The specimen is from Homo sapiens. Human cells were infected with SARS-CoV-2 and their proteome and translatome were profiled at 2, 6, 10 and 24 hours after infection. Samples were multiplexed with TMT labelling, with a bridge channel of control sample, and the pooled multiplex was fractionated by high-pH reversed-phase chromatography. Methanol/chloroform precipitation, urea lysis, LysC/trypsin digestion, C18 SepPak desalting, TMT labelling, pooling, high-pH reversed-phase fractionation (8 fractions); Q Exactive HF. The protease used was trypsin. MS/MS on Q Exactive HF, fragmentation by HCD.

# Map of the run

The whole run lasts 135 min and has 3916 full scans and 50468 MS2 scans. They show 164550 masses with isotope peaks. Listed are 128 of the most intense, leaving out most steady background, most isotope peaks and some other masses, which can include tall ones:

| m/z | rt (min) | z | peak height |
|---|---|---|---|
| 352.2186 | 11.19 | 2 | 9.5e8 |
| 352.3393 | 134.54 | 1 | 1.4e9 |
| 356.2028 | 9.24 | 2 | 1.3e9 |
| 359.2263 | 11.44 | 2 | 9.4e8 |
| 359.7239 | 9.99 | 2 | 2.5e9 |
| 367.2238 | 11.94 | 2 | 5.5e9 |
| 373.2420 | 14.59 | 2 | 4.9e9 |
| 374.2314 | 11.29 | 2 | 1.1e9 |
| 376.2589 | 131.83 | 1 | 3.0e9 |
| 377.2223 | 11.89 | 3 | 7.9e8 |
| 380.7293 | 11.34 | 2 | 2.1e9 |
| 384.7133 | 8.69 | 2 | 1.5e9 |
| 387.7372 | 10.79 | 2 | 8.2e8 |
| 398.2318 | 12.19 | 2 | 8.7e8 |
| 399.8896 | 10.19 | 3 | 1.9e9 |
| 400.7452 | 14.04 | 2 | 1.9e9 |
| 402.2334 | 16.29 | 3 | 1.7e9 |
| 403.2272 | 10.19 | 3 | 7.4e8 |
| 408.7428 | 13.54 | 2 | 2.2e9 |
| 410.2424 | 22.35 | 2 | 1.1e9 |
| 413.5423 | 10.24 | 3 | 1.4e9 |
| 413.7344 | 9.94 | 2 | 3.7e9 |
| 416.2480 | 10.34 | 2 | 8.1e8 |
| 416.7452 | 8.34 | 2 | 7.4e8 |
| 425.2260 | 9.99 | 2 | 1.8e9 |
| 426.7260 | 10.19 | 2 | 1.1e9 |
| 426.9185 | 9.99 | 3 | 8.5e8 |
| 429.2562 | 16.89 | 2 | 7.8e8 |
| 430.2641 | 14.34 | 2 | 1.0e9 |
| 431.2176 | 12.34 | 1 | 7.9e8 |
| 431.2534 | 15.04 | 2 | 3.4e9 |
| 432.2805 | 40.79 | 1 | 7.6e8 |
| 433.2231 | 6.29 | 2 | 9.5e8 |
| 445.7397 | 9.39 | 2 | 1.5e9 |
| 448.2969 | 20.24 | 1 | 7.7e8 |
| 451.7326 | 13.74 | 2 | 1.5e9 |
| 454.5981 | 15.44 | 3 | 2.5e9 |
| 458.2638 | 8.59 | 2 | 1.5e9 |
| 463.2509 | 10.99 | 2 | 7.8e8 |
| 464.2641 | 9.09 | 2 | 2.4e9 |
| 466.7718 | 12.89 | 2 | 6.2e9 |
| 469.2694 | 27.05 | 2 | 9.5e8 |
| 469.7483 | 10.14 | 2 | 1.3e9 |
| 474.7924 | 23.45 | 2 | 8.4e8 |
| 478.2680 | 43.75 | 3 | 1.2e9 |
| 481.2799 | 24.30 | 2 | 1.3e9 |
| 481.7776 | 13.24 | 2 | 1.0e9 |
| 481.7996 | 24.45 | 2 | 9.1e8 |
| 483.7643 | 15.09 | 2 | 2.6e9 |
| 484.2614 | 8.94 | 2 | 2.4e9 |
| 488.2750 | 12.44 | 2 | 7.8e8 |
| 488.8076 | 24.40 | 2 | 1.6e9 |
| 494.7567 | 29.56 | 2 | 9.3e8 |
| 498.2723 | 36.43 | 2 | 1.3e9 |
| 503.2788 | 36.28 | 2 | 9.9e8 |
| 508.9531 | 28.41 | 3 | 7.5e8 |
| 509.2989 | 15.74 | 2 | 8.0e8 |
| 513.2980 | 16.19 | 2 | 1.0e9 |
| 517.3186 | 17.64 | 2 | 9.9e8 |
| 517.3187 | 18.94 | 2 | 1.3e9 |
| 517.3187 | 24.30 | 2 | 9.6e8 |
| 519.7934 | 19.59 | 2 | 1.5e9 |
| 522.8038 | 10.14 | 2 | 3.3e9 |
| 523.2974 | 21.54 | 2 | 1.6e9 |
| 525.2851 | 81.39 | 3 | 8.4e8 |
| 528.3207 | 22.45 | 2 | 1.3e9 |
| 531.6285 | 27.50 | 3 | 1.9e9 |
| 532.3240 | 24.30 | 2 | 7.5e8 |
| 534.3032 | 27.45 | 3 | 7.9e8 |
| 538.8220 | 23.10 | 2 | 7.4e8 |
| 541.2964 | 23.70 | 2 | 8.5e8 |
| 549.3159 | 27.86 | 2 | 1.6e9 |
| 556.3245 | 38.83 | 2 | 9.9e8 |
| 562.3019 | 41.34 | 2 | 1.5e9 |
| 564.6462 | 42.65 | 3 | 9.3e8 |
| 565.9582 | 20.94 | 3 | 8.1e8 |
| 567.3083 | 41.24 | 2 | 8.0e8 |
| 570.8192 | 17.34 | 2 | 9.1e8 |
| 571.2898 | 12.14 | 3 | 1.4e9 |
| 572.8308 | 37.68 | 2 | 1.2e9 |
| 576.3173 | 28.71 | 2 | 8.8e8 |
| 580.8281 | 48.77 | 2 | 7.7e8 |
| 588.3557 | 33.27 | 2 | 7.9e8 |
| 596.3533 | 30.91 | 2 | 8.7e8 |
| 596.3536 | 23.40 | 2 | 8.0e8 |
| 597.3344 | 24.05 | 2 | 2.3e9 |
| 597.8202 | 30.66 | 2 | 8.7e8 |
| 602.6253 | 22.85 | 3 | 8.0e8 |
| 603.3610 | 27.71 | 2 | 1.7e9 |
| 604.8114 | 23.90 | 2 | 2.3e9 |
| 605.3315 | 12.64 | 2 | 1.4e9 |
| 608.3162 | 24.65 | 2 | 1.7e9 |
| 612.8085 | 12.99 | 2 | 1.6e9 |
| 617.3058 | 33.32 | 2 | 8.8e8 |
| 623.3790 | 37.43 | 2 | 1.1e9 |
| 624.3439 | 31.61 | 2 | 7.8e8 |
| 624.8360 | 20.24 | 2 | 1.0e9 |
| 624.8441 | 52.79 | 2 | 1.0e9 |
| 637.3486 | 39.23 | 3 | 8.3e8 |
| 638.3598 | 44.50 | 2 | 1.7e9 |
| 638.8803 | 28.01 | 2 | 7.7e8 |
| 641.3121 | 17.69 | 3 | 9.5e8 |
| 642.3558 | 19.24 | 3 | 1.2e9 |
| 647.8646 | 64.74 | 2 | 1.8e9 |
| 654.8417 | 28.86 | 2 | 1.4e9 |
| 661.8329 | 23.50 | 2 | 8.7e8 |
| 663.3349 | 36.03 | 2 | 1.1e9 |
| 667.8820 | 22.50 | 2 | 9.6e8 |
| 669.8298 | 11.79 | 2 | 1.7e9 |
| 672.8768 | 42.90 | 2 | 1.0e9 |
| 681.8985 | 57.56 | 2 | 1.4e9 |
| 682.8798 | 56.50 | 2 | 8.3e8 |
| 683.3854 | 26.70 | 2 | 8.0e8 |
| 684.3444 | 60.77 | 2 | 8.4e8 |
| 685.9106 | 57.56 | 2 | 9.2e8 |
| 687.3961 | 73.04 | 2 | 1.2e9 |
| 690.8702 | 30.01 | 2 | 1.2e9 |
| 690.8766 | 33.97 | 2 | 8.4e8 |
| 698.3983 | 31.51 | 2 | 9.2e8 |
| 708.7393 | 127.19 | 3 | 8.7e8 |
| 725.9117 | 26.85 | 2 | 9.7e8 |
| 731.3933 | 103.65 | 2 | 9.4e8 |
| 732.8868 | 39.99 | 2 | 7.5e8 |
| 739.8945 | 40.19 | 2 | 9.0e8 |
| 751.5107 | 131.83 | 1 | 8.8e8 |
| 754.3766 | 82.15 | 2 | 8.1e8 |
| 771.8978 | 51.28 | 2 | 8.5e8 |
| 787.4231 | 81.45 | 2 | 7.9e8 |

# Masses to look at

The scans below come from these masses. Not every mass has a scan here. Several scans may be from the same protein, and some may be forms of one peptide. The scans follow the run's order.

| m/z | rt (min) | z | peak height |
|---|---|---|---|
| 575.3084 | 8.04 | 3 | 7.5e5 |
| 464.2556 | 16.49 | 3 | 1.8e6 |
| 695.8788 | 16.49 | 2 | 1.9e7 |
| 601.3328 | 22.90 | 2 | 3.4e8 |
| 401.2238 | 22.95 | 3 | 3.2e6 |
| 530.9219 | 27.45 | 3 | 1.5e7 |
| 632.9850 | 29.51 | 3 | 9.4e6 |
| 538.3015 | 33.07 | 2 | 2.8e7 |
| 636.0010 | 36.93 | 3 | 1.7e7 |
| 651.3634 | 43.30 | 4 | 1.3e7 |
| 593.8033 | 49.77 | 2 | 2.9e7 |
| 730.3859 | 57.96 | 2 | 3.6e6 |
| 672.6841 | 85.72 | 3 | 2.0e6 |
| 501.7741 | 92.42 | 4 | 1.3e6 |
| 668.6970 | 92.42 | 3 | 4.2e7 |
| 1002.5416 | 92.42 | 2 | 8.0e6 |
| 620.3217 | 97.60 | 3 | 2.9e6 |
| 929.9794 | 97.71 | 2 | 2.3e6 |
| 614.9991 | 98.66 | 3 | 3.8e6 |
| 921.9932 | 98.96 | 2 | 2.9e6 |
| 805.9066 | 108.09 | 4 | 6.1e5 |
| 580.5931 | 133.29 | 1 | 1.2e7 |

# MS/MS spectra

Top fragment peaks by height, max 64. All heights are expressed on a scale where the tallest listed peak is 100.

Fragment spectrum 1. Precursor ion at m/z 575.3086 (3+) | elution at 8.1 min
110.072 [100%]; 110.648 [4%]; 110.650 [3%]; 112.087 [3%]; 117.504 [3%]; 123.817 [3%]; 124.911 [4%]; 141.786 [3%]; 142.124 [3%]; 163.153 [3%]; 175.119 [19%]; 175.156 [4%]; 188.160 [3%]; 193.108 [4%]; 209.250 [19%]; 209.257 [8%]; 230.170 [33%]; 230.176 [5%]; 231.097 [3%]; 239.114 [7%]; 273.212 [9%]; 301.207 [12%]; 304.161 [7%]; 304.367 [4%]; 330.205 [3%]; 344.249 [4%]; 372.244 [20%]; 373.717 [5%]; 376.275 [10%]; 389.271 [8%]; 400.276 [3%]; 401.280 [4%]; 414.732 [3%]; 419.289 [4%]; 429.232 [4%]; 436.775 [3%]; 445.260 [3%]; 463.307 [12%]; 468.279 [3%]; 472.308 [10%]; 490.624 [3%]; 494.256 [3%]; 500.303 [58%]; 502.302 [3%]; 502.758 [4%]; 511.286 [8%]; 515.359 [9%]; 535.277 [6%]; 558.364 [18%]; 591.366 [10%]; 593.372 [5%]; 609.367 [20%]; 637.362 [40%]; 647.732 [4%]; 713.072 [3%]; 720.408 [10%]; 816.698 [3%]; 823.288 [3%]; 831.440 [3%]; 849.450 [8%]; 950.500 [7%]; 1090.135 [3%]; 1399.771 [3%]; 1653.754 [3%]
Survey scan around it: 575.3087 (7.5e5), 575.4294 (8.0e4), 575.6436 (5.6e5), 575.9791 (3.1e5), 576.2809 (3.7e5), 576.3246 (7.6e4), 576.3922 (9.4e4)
Matched peaks: 376.275 [y1] | 463.307 [y2] | 591.366 [y3] | 720.408 [y4] | 849.450 [y5] | 950.500 [y6] | 301.207 [b1] | 372.244 [b2] | 500.303 [b3] | 637.362 [b4] | 502.758 [b7²⁺] | 831.440 [y5-H2O] | 535.277 [y7-H2O²⁺] | 429.232 [b6-H2O²⁺] | 273.212 [a1] | 344.249 [a2] | 472.308 [a3] | 609.367 [a4] | 231.097 [internal TE] | 239.114 [internal HT] | 110.072 [imm. H] | 230.170 [whole tag]
Leading candidate: [TMT6plex]-AAQHHTEEQSK[TMT6plex] - almost certain, 99%
Source protein: RNA-binding protein 28 (RBM28, Q9NW13)

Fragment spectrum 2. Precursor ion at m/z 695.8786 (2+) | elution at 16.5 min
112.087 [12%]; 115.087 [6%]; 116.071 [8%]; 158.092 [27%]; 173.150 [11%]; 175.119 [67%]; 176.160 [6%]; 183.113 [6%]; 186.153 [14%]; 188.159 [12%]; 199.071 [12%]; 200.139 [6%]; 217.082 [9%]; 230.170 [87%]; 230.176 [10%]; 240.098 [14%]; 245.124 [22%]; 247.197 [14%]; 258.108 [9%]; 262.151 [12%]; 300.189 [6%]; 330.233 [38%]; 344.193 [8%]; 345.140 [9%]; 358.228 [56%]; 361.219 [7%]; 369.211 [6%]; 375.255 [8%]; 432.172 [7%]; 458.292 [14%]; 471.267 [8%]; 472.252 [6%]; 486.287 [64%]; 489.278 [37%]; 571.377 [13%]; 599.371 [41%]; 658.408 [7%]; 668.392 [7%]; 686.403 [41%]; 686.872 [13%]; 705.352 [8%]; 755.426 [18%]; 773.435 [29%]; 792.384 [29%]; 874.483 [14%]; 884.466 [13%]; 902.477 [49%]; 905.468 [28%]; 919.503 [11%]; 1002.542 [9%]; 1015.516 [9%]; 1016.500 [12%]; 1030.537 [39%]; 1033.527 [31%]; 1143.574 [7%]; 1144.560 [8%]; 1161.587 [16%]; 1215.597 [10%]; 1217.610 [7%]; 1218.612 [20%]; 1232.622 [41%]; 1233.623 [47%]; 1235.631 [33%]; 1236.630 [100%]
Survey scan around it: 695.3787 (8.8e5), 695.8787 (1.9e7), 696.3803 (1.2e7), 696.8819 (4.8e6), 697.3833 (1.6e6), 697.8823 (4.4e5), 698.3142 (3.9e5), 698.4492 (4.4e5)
Matched peaks: 175.119 [y1] | 262.151 [y2] | 361.219 [y3] | 489.278 [y4] | 705.352 [y6] | 792.384 [y7] | 905.468 [y8] | 1033.527 [y9] | 358.228 [b1] | 486.287 [b2] | 599.371 [b3] | 686.403 [b4] | 773.435 [b5] | 902.477 [b6] | 1030.537 [b7] | 158.092 [y1-NH3] | 245.124 [y2-NH3] | 344.193 [y3-NH3] | 471.267 [y4-H2O] | 472.252 [y4-NH3] | 1015.516 [y9-H2O] | 1016.500 [y9-NH3] | 668.392 [b4-H2O] | 755.426 [b5-H2O] | 884.466 [b6-H2O] | 330.233 [a1] | 458.292 [a2] | 571.377 [a3] | 658.408 [a4] | 874.483 [a6] | 1002.542 [a7] | 686.872 [p-H2O²⁺] | 199.071 [internal SE-H2O] | 217.082 [internal SE] | 240.098 [internal EQ-H2O] | 258.108 [internal EQ] | 345.140 [internal SEQ] | 432.172 [internal SSEQ] | 112.087 [imm. R-NH3] | 230.170 [whole tag]
Leading candidate: [TMT6plex]-QQLSSEQVSR - almost certain, 99%
Source protein: RNA-binding protein 28 (RBM28, Q9NW13)

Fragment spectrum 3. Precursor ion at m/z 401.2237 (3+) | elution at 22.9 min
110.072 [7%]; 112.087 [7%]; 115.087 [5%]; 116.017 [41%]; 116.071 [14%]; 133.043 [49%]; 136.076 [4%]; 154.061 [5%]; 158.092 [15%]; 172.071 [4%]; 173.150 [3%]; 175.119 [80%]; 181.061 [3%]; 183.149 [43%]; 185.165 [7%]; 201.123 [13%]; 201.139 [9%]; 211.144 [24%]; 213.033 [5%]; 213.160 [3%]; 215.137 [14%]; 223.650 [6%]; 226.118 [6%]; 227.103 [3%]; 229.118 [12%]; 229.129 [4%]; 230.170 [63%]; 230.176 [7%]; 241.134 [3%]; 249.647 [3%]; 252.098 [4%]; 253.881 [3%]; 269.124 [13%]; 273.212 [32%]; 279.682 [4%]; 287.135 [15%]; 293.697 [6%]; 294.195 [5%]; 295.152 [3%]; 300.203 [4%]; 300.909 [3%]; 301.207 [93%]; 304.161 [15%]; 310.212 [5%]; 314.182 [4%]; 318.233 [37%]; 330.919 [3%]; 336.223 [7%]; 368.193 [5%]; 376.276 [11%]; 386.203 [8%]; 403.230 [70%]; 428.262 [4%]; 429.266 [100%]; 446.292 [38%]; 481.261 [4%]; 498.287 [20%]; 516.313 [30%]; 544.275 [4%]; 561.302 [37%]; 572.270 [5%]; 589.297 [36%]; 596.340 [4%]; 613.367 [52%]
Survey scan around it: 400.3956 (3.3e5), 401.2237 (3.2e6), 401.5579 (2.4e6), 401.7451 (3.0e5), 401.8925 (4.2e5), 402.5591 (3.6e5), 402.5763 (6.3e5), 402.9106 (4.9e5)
Matched peaks: 175.119 [y1] | 304.161 [y2] | 403.230 [y3] | 516.313 [y4] | 613.367 [y5] | 301.207 [b1] | 429.266 [b2] | 589.297 [b3] | 158.092 [y1-NH3] | 287.135 [y2-NH3] | 386.203 [y3-NH3] | 596.340 [y5-NH3] | 572.270 [b3-NH3] | 273.212 [a1] | 561.302 [a3] | 183.149 [internal PI-CO] | 185.165 [internal IV-CO] | 201.123 [internal VE-CO] | 211.144 [internal PI] | 213.160 [internal IV] | 229.118 [internal VE] | 310.212 [internal PIV] | 112.087 [imm. R-NH3] | 133.043 [imm. C(cam)] | 230.170 [whole tag]
Leading candidate: [TMT6plex]-AQC[Carbamidomethyl]PIVER - almost certain, 99%
Source protein: Small ribosomal subunit protein uS7 (RPS5, P46782)

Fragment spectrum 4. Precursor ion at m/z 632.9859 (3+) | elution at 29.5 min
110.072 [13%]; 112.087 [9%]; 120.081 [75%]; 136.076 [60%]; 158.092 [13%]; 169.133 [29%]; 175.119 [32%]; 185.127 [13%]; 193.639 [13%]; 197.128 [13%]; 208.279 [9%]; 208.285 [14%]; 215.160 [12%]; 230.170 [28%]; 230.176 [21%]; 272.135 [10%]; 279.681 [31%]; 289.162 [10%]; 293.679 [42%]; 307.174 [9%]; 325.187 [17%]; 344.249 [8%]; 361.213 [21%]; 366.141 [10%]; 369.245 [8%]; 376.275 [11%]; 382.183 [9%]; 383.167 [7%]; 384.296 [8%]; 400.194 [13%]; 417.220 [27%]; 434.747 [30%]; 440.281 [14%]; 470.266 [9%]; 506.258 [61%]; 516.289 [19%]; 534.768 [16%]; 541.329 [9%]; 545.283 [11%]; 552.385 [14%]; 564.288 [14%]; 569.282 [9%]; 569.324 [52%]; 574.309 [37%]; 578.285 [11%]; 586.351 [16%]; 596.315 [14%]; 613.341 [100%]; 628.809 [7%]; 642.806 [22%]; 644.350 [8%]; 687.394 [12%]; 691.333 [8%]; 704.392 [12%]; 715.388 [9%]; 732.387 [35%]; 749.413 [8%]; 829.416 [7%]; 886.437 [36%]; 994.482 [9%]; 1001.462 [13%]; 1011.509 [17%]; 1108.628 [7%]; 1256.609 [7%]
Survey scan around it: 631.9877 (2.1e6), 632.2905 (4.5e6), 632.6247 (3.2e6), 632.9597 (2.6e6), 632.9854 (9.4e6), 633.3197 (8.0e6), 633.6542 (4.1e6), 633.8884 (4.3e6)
Matched peaks: 175.119 [y1] | 289.162 [y2] | 417.220 [y3] | 516.289 [y4] | 613.341 [y5] | 307.174 [y5²⁺] | 829.416 [y7] | 886.437 [y8] | 1001.462 [y9] | 193.639 [b1²⁺] | 586.351 [b3] | 293.679 [b3²⁺] | 749.413 [b4] | 1011.509 [b6] | 506.258 [b6²⁺] | 534.768 [b7²⁺] | 578.285 [b8²⁺] | 642.806 [b9²⁺] | 691.333 [b10²⁺] | 158.092 [y1-NH3] | 272.135 [y2-NH3] | 400.194 [y3-NH3] | 596.315 [y5-NH3] | 440.281 [b2-NH3] | 569.324 [b3-NH3] | 732.387 [b4-NH3] | 994.482 [b6-NH3] | 569.282 [b8-H2O²⁺] | 169.133 [internal PV-CO] | 197.128 [internal PV] | 325.187 [internal PVQ] | 112.087 [imm. R-NH3] | 120.081 [imm. F] | 136.076 [imm. Y] | 230.170 [whole tag]
Leading candidate: [TMT6plex]-RAEYFDGSEPVQNR - almost certain, 99%
Source protein: Pre-mRNA-splicing factor SYF1 (XAB2, Q9HCS7)

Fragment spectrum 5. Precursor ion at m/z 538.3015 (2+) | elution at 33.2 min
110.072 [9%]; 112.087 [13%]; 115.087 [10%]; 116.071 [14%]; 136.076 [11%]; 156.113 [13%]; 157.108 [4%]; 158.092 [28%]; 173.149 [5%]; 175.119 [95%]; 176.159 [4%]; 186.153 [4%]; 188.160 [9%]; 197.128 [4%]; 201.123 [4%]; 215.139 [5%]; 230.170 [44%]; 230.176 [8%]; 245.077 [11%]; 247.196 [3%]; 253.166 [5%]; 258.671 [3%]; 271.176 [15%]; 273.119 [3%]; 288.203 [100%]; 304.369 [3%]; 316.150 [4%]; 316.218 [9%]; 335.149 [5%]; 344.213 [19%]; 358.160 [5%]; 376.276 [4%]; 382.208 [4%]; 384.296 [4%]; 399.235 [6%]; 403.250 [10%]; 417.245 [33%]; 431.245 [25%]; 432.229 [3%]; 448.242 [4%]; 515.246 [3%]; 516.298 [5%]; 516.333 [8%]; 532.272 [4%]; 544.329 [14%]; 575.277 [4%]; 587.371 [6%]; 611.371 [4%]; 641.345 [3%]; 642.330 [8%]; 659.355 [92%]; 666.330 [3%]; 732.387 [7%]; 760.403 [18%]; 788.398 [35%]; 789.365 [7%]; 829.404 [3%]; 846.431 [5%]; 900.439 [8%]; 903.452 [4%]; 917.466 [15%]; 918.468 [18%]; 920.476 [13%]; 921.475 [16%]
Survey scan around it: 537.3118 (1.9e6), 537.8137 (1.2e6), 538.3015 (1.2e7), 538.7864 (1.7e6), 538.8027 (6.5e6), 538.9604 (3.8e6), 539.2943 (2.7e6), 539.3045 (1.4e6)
Matched peaks: 175.119 [y1] | 288.203 [y2] | 417.245 [y3] | 532.272 [y4] | 732.387 [y6] | 344.213 [b1] | 431.245 [b2] | 544.329 [b3] | 659.355 [b4] | 788.398 [b5] | 157.108 [y1-H2O] | 158.092 [y1-NH3] | 271.176 [y2-NH3] | 399.235 [y3-H2O] | 515.246 [y4-NH3] | 641.345 [b4-H2O] | 642.330 [b4-NH3] | 316.218 [a1] | 403.250 [a2] | 516.333 [a3] | 760.403 [a5] | 201.123 [internal SL] | 245.077 [internal DE] | 316.150 [internal SLD] | 358.160 [internal LDE] | 112.087 [imm. R-NH3] | 230.170 [whole tag]
Leading candidate: [TMT6plex]-NSLDELR - almost certain, 99%
Source protein: CD2-associated protein (CD2AP, Q9Y5K6)

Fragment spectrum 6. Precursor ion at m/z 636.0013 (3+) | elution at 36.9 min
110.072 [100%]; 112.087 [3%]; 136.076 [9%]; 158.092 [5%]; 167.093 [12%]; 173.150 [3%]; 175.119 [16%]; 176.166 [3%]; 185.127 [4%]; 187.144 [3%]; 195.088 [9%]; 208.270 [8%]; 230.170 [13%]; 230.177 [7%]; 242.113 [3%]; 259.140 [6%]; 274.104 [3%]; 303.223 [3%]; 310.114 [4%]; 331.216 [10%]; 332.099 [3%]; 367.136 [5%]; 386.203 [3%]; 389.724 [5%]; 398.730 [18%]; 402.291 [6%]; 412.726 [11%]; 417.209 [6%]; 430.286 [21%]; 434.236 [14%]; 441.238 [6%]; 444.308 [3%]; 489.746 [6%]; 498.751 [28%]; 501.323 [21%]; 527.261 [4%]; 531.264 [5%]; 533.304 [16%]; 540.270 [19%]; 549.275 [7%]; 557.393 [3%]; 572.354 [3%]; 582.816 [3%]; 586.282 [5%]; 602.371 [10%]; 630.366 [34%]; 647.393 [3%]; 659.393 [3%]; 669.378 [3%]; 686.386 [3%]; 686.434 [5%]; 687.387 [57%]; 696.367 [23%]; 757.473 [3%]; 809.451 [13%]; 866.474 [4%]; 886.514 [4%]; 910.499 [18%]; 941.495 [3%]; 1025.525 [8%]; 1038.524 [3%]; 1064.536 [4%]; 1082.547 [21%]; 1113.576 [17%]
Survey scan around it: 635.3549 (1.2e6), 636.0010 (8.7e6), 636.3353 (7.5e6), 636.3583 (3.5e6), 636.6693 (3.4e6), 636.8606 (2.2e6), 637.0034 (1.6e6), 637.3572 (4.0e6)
Matched peaks: 175.119 [y1] | 434.236 [y4] | 533.304 [y5] | 696.367 [y6] | 809.451 [y7] | 910.499 [y8] | 1025.525 [y9] | 1082.547 [y10] | 331.216 [b1] | 430.286 [b2] | 501.323 [b3] | 630.366 [b4] | 687.387 [b5] | 412.726 [b6²⁺] | 441.238 [b7²⁺] | 498.751 [b8²⁺] | 549.275 [b9²⁺] | 158.092 [y1-NH3] | 259.140 [y2-NH3] | 417.209 [y4-NH3] | 1064.536 [y10-H2O] | 669.378 [b5-H2O] | 489.746 [b8-H2O²⁺] | 540.270 [b9-H2O²⁺] | 303.223 [a1] | 402.291 [a2] | 602.371 [a4] | 659.393 [a5] | 167.093 [internal GH-CO] | 195.088 [internal GH] | 274.104 [internal GDT] | 310.114 [internal HGD] | 367.136 [internal GHGD] | 110.072 [imm. H] | 112.087 [imm. R-NH3] | 136.076 [imm. Y] | 230.170 [whole tag]
Leading candidate: [TMT6plex]-TVAEGHGDTLYVGTTR - almost certain, 99%
Source protein: Echinoderm microtubule-associated protein-like 2 (EML2, O95834)

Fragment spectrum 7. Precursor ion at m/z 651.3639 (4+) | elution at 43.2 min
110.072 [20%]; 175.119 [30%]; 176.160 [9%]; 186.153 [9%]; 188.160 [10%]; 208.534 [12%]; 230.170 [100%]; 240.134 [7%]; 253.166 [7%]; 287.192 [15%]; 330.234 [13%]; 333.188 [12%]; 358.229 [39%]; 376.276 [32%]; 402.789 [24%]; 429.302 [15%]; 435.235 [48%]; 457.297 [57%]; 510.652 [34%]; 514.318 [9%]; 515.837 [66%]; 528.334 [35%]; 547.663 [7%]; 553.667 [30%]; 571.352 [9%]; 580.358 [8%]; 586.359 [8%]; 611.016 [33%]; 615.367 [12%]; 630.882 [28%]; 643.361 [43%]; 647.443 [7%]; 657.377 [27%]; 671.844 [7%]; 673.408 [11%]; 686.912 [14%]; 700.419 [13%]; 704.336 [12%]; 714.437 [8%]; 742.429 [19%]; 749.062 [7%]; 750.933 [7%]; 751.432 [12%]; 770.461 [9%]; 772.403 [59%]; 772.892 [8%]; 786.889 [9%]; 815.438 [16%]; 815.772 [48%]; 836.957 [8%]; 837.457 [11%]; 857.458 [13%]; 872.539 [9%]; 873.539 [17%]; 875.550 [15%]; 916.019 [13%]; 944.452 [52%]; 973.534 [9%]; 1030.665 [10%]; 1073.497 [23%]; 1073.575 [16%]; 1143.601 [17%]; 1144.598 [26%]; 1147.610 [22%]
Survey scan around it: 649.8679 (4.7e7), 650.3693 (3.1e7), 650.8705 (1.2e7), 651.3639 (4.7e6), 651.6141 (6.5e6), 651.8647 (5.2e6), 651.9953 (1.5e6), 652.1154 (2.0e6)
Matched peaks: 376.276 [y1] | 402.789 [y3²⁺] | 1030.665 [y5] | 515.837 [y5²⁺] | 580.358 [y6²⁺] | 630.882 [y7²⁺] | 510.652 [y9³⁺] | 553.667 [y10³⁺] | 916.019 [y12²⁺] | 611.016 [y12³⁺] | 973.534 [y13²⁺] | 1073.575 [y15²⁺] | 287.192 [b1] | 358.229 [b2] | 457.297 [b3] | 528.334 [b4] | 657.377 [b5] | 772.403 [b6] | 944.452 [b8] | 1073.497 [b9] | 671.844 [b11²⁺] | 786.889 [b13²⁺] | 571.352 [y6-H2O²⁺] | 700.419 [y8-NH3²⁺] | 330.234 [a2] | 429.302 [a3] | 230.170 [whole tag]
Leading candidate: [TMT6plex]-GAVAEDGDELRTEPEAK[TMT6plex]K[TMT6plex] - almost certain, 99%
Source protein: DNA repair nuclease/redox regulator APEX1 (APEX1, P27695)

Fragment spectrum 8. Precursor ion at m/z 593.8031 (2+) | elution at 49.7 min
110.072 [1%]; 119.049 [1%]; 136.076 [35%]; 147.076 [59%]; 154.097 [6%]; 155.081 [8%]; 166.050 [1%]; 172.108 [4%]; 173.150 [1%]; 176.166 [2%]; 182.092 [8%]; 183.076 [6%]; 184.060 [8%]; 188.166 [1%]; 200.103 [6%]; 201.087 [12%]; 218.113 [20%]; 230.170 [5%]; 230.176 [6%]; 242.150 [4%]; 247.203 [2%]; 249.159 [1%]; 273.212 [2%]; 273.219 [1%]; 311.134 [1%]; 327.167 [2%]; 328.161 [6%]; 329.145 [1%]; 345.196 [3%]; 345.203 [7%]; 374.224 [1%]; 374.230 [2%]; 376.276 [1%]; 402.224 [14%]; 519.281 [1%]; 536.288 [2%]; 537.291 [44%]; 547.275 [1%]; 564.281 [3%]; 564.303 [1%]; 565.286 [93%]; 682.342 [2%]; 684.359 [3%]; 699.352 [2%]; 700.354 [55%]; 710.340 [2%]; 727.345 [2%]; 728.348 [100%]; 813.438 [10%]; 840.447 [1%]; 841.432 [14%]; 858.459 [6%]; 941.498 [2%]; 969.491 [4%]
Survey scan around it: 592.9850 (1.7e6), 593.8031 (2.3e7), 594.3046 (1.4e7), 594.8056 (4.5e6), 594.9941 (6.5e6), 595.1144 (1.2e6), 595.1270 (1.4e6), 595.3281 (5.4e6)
Matched peaks: 147.076 [y1] | 218.113 [y2] | 345.196 [b1] | 402.224 [b2] | 565.286 [b3] | 728.348 [b4] | 841.432 [b5] | 969.491 [b6] | 200.103 [y2-H2O] | 201.087 [y2-NH3] | 328.161 [y3-H2O] | 329.145 [y3-NH3] | 547.275 [b3-H2O] | 710.340 [b4-H2O] | 374.224 [a2] | 537.291 [a3] | 700.354 [a4] | 813.438 [a5] | 941.498 [a6] | 242.150 [internal IQ] | 136.076 [imm. Y] | 230.170 [whole tag]
Leading candidate: [TMT6plex]-DGYYIQAQ - almost certain, 99%
Source protein: GTP-binding nuclear protein Ran (RAN, P62826)

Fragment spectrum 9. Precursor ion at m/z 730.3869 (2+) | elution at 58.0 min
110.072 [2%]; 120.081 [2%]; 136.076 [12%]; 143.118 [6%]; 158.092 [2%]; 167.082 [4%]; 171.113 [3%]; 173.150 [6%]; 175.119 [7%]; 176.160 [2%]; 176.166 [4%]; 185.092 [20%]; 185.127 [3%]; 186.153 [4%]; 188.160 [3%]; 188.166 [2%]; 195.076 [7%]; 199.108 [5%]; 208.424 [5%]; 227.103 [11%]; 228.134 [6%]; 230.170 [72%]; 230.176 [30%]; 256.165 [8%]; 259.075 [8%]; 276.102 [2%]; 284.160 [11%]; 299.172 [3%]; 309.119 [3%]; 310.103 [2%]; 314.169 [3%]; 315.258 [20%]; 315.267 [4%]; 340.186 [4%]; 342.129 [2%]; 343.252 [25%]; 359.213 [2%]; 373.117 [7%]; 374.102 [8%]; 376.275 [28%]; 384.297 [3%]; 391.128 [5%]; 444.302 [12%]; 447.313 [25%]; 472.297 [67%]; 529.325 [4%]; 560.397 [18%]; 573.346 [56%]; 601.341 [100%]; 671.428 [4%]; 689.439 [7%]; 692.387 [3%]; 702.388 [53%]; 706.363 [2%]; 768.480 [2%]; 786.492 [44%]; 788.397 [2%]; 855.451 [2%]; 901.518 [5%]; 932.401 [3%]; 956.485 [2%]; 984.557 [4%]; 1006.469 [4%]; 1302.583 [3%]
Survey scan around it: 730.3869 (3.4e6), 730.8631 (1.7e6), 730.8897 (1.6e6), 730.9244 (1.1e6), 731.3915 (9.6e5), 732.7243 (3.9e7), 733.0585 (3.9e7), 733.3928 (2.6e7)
Matched peaks: 376.275 [y1] | 447.313 [y2] | 560.397 [y3] | 689.439 [y4] | 786.492 [y5] | 901.518 [y6] | 185.092 [b2] | 284.160 [b3] | 671.428 [y4-H2O] | 768.480 [y5-H2O] | 984.557 [y7-CH4SO] | 167.082 [b2-H2O] | 256.165 [a3] | 299.172 [internal AVQ] | 314.169 [internal ELA] | 340.186 [internal PEL] | 342.129 [internal DPE] | 391.128 [internal QM[Oxidation]D] | 230.170 [whole tag]
Leading candidate: [Acetyl]-AAVQM[Oxidation]DPELAK[TMT6plex] - almost certain, 99%
Source protein: Protein AAR2 homolog (AAR2, Q9Y312)

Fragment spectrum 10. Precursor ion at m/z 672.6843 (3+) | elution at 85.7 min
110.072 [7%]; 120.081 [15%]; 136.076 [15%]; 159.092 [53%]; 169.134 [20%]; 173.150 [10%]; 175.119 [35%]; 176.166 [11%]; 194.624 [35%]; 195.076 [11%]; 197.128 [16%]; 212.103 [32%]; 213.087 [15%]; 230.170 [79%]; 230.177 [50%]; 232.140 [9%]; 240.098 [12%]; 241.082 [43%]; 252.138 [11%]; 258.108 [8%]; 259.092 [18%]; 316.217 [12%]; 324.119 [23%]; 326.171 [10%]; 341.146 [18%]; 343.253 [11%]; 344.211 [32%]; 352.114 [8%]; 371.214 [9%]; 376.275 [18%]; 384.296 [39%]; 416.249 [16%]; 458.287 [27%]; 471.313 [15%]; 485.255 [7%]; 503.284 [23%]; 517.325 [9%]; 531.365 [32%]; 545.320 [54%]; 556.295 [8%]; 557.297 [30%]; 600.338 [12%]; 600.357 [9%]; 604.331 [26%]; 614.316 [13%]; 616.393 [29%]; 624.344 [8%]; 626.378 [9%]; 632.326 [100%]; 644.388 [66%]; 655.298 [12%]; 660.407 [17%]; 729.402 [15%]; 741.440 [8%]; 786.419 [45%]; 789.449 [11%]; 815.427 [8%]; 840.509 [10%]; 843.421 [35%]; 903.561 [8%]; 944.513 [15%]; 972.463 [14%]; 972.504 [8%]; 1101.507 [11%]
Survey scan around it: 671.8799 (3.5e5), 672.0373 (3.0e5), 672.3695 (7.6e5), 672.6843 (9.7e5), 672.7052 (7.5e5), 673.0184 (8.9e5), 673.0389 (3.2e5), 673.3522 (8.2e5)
Matched peaks: 175.119 [y1] | 194.624 [y3²⁺] | 252.138 [y4²⁺] | 343.253 [b1] | 471.313 [b2] | 600.357 [b3] | 729.402 [b4] | 786.419 [b5] | 972.504 [b6] | 371.214 [y3-NH3] | 485.255 [y4-H2O] | 159.092 [imm. W] | 230.170 [whole tag]
Leading candidate: [TMT6plex]-LQEEGWLEGELN[Deamidated]GRR - more likely than not, 70%
Source protein: CD2-associated protein (CD2AP, Q9Y5K6), if the peptide is right

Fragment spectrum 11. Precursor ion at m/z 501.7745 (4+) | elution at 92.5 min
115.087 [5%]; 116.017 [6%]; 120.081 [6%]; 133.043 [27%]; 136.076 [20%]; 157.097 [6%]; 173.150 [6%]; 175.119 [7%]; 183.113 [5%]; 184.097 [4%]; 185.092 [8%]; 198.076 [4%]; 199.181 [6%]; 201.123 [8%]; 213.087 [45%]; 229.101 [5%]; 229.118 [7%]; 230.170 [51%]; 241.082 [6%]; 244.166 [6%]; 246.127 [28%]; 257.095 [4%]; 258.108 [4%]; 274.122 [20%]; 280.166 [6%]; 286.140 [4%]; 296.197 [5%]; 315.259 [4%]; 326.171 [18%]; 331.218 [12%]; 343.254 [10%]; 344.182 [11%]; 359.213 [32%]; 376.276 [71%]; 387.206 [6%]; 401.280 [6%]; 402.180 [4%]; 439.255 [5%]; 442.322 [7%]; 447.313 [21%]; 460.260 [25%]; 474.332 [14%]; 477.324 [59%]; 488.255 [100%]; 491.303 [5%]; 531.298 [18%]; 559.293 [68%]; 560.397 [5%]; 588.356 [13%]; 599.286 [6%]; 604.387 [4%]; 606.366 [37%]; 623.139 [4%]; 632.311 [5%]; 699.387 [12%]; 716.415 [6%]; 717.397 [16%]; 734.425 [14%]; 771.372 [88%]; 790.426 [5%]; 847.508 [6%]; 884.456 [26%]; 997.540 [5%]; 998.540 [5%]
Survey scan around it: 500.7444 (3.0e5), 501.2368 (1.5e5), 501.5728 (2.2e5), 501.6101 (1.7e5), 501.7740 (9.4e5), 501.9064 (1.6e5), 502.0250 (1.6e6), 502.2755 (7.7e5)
Matched peaks: 376.276 [y1] | 477.324 [y2] | 606.366 [y3] | 734.425 [y4] | 847.508 [y5] | 359.213 [b1] | 488.255 [b2] | 559.293 [b3] | 771.372 [b5] | 884.456 [b6] | 997.540 [b7] | 588.356 [y3-H2O] | 716.415 [y4-H2O] | 717.397 [y4-NH3] | 331.218 [a1] | 460.260 [a2] | 531.298 [a3] | 185.092 [internal PD-CO] | 201.123 [internal DI-CO] | 213.087 [internal PD] | 229.118 [internal DI] | 246.127 [internal LC[Carbamidomethyl]-CO] | 258.108 [internal QE] | 274.122 [internal LC[Carbamidomethyl]] | 326.171 [internal PDI] | 387.206 [internal ILC[Carbamidomethyl]] | 402.180 [internal C[Carbamidomethyl]LQ] | 439.255 [internal PDIL] | 599.286 [internal PDILC[Carbamidomethyl]] | 133.043 [imm. C(cam)] | 230.170 [whole tag] | 998.540 [b7+i]
Leading candidate: [TMT6plex]-EEAPDILC[Carbamidomethyl]LQETK[TMT6plex] - almost certain, 99%
Source protein: DNA repair nuclease/redox regulator APEX1 (APEX1, P27695)

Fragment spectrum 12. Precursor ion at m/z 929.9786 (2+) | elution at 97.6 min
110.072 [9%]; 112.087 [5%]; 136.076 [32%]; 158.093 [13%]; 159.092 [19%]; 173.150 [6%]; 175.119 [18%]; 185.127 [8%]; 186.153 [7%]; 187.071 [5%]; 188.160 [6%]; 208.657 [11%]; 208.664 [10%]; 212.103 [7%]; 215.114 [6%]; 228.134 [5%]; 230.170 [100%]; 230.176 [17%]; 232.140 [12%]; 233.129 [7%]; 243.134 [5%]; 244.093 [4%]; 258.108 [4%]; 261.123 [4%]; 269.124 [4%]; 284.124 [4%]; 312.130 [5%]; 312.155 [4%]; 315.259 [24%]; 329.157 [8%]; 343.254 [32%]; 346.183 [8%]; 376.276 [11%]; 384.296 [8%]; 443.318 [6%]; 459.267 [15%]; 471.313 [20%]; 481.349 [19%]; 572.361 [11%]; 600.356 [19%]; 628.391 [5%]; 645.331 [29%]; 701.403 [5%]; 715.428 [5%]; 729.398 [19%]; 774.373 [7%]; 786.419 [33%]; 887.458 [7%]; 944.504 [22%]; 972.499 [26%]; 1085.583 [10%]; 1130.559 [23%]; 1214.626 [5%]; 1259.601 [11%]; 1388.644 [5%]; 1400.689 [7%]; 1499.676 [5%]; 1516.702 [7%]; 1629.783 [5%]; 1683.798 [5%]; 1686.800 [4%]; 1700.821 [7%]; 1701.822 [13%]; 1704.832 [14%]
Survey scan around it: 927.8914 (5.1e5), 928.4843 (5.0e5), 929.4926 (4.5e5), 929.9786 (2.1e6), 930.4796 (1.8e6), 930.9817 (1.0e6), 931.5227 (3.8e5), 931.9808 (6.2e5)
Matched peaks: 175.119 [y1] | 232.140 [y2] | 346.183 [y3] | 459.267 [y4] | 645.331 [y6] | 774.373 [y7] | 887.458 [y8] | 1130.559 [y10] | 1259.601 [y11] | 1388.644 [y12] | 1516.702 [y13] | 343.254 [b1] | 471.313 [b2] | 600.356 [b3] | 729.398 [b4] | 786.419 [b5] | 972.499 [b6] | 1085.583 [b7] | 1214.626 [b8] | 1400.689 [b10] | 158.093 [y1-NH3] | 215.114 [y2-NH3] | 329.157 [y3-NH3] | 1499.676 [y13-NH3] | 315.259 [a1] | 443.318 [a2] | 572.361 [a3] | 701.403 [a4] | 944.504 [a6] | 187.071 [internal EG] | 228.134 [internal LN] | 243.134 [internal LE] | 258.108 [internal QE] | 112.087 [imm. R-NH3] | 159.092 [imm. W] | 230.170 [whole tag]
Leading candidate: [TMT6plex]-LQEEGWLEGELNGR - almost certain, 99%
Source protein: CD2-associated protein (CD2AP, Q9Y5K6)

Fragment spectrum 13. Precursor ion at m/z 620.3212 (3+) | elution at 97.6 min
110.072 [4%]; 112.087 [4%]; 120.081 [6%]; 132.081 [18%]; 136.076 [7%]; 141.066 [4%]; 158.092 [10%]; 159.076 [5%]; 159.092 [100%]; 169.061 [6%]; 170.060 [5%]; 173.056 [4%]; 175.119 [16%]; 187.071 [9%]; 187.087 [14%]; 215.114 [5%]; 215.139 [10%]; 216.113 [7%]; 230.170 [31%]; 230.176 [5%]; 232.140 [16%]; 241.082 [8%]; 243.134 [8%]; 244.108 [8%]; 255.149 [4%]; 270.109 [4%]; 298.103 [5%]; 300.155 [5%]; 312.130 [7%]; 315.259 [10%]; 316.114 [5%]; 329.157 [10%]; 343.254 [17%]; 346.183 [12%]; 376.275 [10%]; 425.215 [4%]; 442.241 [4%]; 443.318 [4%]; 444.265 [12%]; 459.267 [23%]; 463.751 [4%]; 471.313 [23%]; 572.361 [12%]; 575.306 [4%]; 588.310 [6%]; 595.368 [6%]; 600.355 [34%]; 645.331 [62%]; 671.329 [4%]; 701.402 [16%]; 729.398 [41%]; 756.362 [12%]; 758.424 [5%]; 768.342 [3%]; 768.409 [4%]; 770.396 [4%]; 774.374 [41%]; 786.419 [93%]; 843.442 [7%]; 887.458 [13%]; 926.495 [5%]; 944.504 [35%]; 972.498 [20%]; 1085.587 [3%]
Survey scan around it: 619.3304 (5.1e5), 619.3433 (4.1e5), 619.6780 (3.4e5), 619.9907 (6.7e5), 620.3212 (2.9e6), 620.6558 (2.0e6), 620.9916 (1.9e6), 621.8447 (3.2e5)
The same neutral mass as scan 12, at another charge and at about the same time. Recurring here: that scan's b7, y1, y2, y3, y4, y6, y7 and y8.
Matched peaks: 175.119 [y1] | 232.140 [y2] | 346.183 [y3] | 459.267 [y4] | 588.310 [y5] | 645.331 [y6] | 774.374 [y7] | 887.458 [y8] | 343.254 [b1] | 471.313 [b2] | 600.355 [b3] | 729.398 [b4] | 786.419 [b5] | 972.498 [b6] | 1085.587 [b7] | 158.092 [y1-NH3] | 215.114 [y2-NH3] | 329.157 [y3-NH3] | 442.241 [y4-NH3] | 756.362 [y7-H2O] | 768.409 [b5-H2O] | 315.259 [a1] | 443.318 [a2] | 572.361 [a3] | 701.402 [a4] | 758.424 [a5] | 944.504 [a6] | 159.076 [internal EG-CO] | 169.061 [internal EG-H2O] | 187.071 [internal EG] | 215.139 [internal LE-CO] | 216.113 [internal GW-CO] | 243.134 [internal LE] | 244.108 [internal GW] | 298.103 [internal EEG-H2O] | 300.155 [internal LEG] | 316.114 [internal EEG] | 112.087 [imm. R-NH3] | 159.092 [imm. W] | 230.170 [whole tag]
Leading candidate: [TMT6plex]-LQEEGWLEGELNGR - almost certain, 99%
Source protein: CD2-associated protein (CD2AP, Q9Y5K6)

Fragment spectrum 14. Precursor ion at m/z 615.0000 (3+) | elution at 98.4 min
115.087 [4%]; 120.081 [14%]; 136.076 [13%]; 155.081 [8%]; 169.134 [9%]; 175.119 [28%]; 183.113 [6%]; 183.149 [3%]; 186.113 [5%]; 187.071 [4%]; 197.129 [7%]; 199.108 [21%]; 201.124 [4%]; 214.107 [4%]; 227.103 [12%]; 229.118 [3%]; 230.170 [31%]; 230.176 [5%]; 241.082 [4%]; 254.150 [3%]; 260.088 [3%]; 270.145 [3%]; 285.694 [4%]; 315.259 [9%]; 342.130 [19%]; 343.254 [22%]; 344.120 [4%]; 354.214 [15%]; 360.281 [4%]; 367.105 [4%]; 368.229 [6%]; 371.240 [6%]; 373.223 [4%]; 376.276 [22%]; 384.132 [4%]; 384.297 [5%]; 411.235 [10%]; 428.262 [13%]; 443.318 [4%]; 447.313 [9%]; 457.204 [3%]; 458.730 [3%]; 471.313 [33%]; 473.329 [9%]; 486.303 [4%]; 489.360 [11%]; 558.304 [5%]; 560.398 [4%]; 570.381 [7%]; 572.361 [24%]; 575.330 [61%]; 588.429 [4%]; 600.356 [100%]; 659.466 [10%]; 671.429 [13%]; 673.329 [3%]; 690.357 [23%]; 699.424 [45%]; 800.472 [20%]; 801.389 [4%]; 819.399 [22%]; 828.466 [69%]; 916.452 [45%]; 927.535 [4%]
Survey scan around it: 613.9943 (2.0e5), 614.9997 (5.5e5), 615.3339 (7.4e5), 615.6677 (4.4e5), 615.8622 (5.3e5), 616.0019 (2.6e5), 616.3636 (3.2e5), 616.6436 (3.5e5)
Matched peaks: 175.119 [y1] | 371.240 [y3] | 428.262 [y4] | 575.330 [y5] | 690.357 [y6] | 819.399 [y7] | 916.452 [y8] | 458.730 [y8²⁺] | 343.254 [b1] | 471.313 [b2] | 600.356 [b3] | 699.424 [b4] | 828.466 [b5] | 927.535 [b6] | 354.214 [y3-NH3] | 411.235 [y4-NH3] | 558.304 [y5-NH3] | 673.329 [y6-NH3] | 801.389 [y7-H2O] | 315.259 [a1] | 443.318 [a2] | 572.361 [a3] | 671.429 [a4] | 800.472 [a5] | 155.081 [internal GP] | 169.134 [internal VP-CO] | 197.129 [internal VP] | 199.108 [internal PE-CO] | 201.124 [internal EV-CO] | 227.103 [internal PE] | 229.118 [internal EV] | 254.150 [internal GPV] | 342.130 [internal PED] | 120.081 [imm. F] | 230.170 [whole tag]
Leading candidate: [TMT6plex]-LQEVEVPEDFGPVR - almost certain, 99%
Source protein: Echinoderm microtubule-associated protein-like 2 (EML2, O95834)

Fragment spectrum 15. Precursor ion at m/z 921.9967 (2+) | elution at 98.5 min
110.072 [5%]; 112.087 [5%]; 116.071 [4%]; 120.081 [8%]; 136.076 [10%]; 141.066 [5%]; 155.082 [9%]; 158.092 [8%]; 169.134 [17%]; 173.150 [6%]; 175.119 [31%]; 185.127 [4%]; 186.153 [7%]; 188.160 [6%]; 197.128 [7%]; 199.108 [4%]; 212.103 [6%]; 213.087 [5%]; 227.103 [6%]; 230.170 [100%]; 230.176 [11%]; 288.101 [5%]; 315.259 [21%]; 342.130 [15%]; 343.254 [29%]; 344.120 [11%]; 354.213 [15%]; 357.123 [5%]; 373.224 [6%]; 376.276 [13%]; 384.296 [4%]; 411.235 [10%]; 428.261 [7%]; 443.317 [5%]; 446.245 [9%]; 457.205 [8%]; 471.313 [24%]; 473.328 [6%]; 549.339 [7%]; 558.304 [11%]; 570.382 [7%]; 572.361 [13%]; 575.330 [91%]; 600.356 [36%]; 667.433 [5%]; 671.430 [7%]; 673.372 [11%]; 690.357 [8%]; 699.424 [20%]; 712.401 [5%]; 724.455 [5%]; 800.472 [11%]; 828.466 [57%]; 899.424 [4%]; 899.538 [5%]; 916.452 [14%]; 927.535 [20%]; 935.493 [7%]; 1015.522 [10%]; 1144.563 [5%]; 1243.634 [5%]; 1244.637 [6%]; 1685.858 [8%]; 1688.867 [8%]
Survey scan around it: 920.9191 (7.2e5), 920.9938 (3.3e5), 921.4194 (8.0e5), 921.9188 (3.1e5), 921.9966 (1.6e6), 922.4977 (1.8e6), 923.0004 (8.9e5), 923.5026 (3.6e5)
The same neutral mass as scan 14, in a different charge state and at about the same time. Shared peaks include scan 14's b4, b5, b6, y1, y4, y5, y6 and y8.
Matched peaks: 175.119 [y1] | 428.261 [y4] | 575.330 [y5] | 690.357 [y6] | 916.452 [y8] | 1015.522 [y9] | 1144.563 [y10] | 1243.634 [y11] | 343.254 [b1] | 471.313 [b2] | 600.356 [b3] | 699.424 [b4] | 828.466 [b5] | 927.535 [b6] | 158.092 [y1-NH3] | 354.213 [y3-NH3] | 411.235 [y4-NH3] | 558.304 [y5-NH3] | 899.424 [y8-NH3] | 315.259 [a1] | 443.317 [a2] | 572.361 [a3] | 671.430 [a4] | 800.472 [a5] | 899.538 [a6] | 155.082 [internal GP] | 169.134 [internal VP-CO] | 197.128 [internal VP] | 199.108 [internal PE-CO] | 227.103 [internal PE] | 342.130 [internal PED] | 112.087 [imm. R-NH3] | 120.081 [imm. F] | 230.170 [whole tag] | 1244.637 [y11+i]
Leading candidate: [TMT6plex]-LQEVEVPEDFGPVR - almost certain, 99%
Source protein: Echinoderm microtubule-associated protein-like 2 (EML2, O95834)

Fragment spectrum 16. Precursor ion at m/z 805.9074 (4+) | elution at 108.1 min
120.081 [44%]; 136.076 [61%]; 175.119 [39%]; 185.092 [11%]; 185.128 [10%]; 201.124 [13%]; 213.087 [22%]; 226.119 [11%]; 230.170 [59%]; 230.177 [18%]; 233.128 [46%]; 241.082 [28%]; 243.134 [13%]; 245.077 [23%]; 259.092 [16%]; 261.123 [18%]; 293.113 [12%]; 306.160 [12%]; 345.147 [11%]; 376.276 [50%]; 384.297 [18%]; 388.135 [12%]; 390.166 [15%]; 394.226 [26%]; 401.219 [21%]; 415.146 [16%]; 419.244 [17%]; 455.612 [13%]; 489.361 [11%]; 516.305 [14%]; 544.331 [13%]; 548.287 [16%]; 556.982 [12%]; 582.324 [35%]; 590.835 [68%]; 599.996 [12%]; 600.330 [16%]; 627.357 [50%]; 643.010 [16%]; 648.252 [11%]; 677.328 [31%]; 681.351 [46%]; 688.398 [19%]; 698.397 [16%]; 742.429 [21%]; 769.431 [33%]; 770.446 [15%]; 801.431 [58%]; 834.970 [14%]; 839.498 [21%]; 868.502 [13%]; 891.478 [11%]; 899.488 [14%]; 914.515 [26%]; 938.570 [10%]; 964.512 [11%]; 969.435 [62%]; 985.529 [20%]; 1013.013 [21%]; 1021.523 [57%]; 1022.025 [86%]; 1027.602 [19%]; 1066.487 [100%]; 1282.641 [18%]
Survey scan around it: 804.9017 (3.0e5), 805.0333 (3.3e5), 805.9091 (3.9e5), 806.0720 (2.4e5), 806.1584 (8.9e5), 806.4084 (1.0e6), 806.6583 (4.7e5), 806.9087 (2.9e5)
Matched peaks: 175.119 [y1] | 306.160 [y2] | 419.244 [y3] | 548.287 [y4] | 677.328 [y5] | 969.435 [y7] | 1066.487 [y8] | 590.835 [b8²⁺] | 394.226 [b8³⁺] | 770.446 [b11²⁺] | 834.970 [b12²⁺] | 556.982 [b12³⁺] | 899.488 [b13²⁺] | 599.996 [b13³⁺] | 643.010 [b14³⁺] | 1021.523 [b15²⁺] | 681.351 [b15³⁺] | 582.324 [b8-NH3²⁺] | 688.398 [b10-NH3²⁺] | 1013.013 [b15-NH3²⁺] | 185.092 [internal PD-CO] | 213.087 [internal PD] | 233.128 [internal PY-CO] | 241.082 [internal EE-H2O] | 243.134 [internal EI] | 245.077 [internal ED] | 259.092 [internal EE] | 261.123 [internal PY] | 293.113 [internal YE] | 388.135 [internal EEE] | 390.166 [internal PYE] | 648.252 [internal PYEEE] | 120.081 [imm. F] | 136.076 [imm. Y] | 230.170 [whole tag] | 600.330 [b13³⁺+i] | 1022.025 [b15²⁺+i]
Leading candidate: [TMT6plex]-LSRPERPDLVFEEEDLPYEEEIMR - almost certain, 99%
Source protein: Pre-mRNA-splicing factor SYF1 (XAB2, Q9HCS7)

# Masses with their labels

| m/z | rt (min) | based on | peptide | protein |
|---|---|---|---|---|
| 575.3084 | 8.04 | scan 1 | [TMT6plex]-AAQHHTEEQSK[TMT6plex] | RBM28 |
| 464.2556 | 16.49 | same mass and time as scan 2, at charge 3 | [TMT6plex]-QQLSSEQVSR | RBM28 |
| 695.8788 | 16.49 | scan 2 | [TMT6plex]-QQLSSEQVSR | RBM28 |
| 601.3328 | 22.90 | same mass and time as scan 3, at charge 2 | [TMT6plex]-AQC[Carbamidomethyl]PIVER | RPS5 |
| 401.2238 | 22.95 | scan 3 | [TMT6plex]-AQC[Carbamidomethyl]PIVER | RPS5 |
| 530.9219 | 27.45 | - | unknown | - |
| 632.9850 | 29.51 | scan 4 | [TMT6plex]-RAEYFDGSEPVQNR | XAB2 |
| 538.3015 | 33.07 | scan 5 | [TMT6plex]-NSLDELR | CD2AP |
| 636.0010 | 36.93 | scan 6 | [TMT6plex]-TVAEGHGDTLYVGTTR | EML2 |
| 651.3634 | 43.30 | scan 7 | [TMT6plex]-GAVAEDGDELRTEPEAK[TMT6plex]K[TMT6plex] | APEX1 |
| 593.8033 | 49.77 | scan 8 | [TMT6plex]-DGYYIQAQ | RAN |
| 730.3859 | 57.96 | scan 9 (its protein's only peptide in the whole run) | [Acetyl]-AAVQM[Oxidation]DPELAK[TMT6plex] | AAR2 (rests on one peptide) |
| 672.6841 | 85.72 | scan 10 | [TMT6plex]-LQEEGWLEGELN[Deamidated]GRR (uncertain) | CD2AP, if the peptide is right |
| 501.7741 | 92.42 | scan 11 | [TMT6plex]-EEAPDILC[Carbamidomethyl]LQETK[TMT6plex] | APEX1 |
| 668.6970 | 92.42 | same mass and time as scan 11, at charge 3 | [TMT6plex]-EEAPDILC[Carbamidomethyl]LQETK[TMT6plex] | APEX1 |
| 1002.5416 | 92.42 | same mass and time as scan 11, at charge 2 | [TMT6plex]-EEAPDILC[Carbamidomethyl]LQETK[TMT6plex] | APEX1 |
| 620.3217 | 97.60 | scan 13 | [TMT6plex]-LQEEGWLEGELNGR | CD2AP |
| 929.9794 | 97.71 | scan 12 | [TMT6plex]-LQEEGWLEGELNGR | CD2AP |
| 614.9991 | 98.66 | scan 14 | [TMT6plex]-LQEVEVPEDFGPVR | EML2 |
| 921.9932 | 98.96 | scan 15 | [TMT6plex]-LQEVEVPEDFGPVR | EML2 |
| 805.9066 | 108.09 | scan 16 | [TMT6plex]-LSRPERPDLVFEEEDLPYEEEIMR | XAB2 |
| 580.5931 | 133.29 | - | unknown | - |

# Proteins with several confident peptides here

- Scans 1 and 2: 2 peptides of RNA-binding protein 28 (RBM28, Q9NW13). These scans cover residues 623-633 and 709-718 of its 759 residues.
- Scans 4 and 16: 2 peptides of Pre-mRNA-splicing factor SYF1 (XAB2, Q9HCS7). These scans cover residues 7-30 and 466-479 of its 855 residues.
- Scans 5, 12 and 13: 2 peptides of CD2-associated protein (CD2AP, Q9Y5K6). These scans cover residues 32-45 and 581-587 of its 639 residues. Scan 10 may belong here too.
- Scans 6, 14 and 15: 2 peptides of Echinoderm microtubule-associated protein-like 2 (EML2, O95834). These scans cover residues 328-357 of its 649 residues.
- Scans 7 and 11: 2 peptides of DNA repair nuclease/redox regulator APEX1 (APEX1, P27695). These scans cover residues 8-25 and 86-98 of its 318 residues.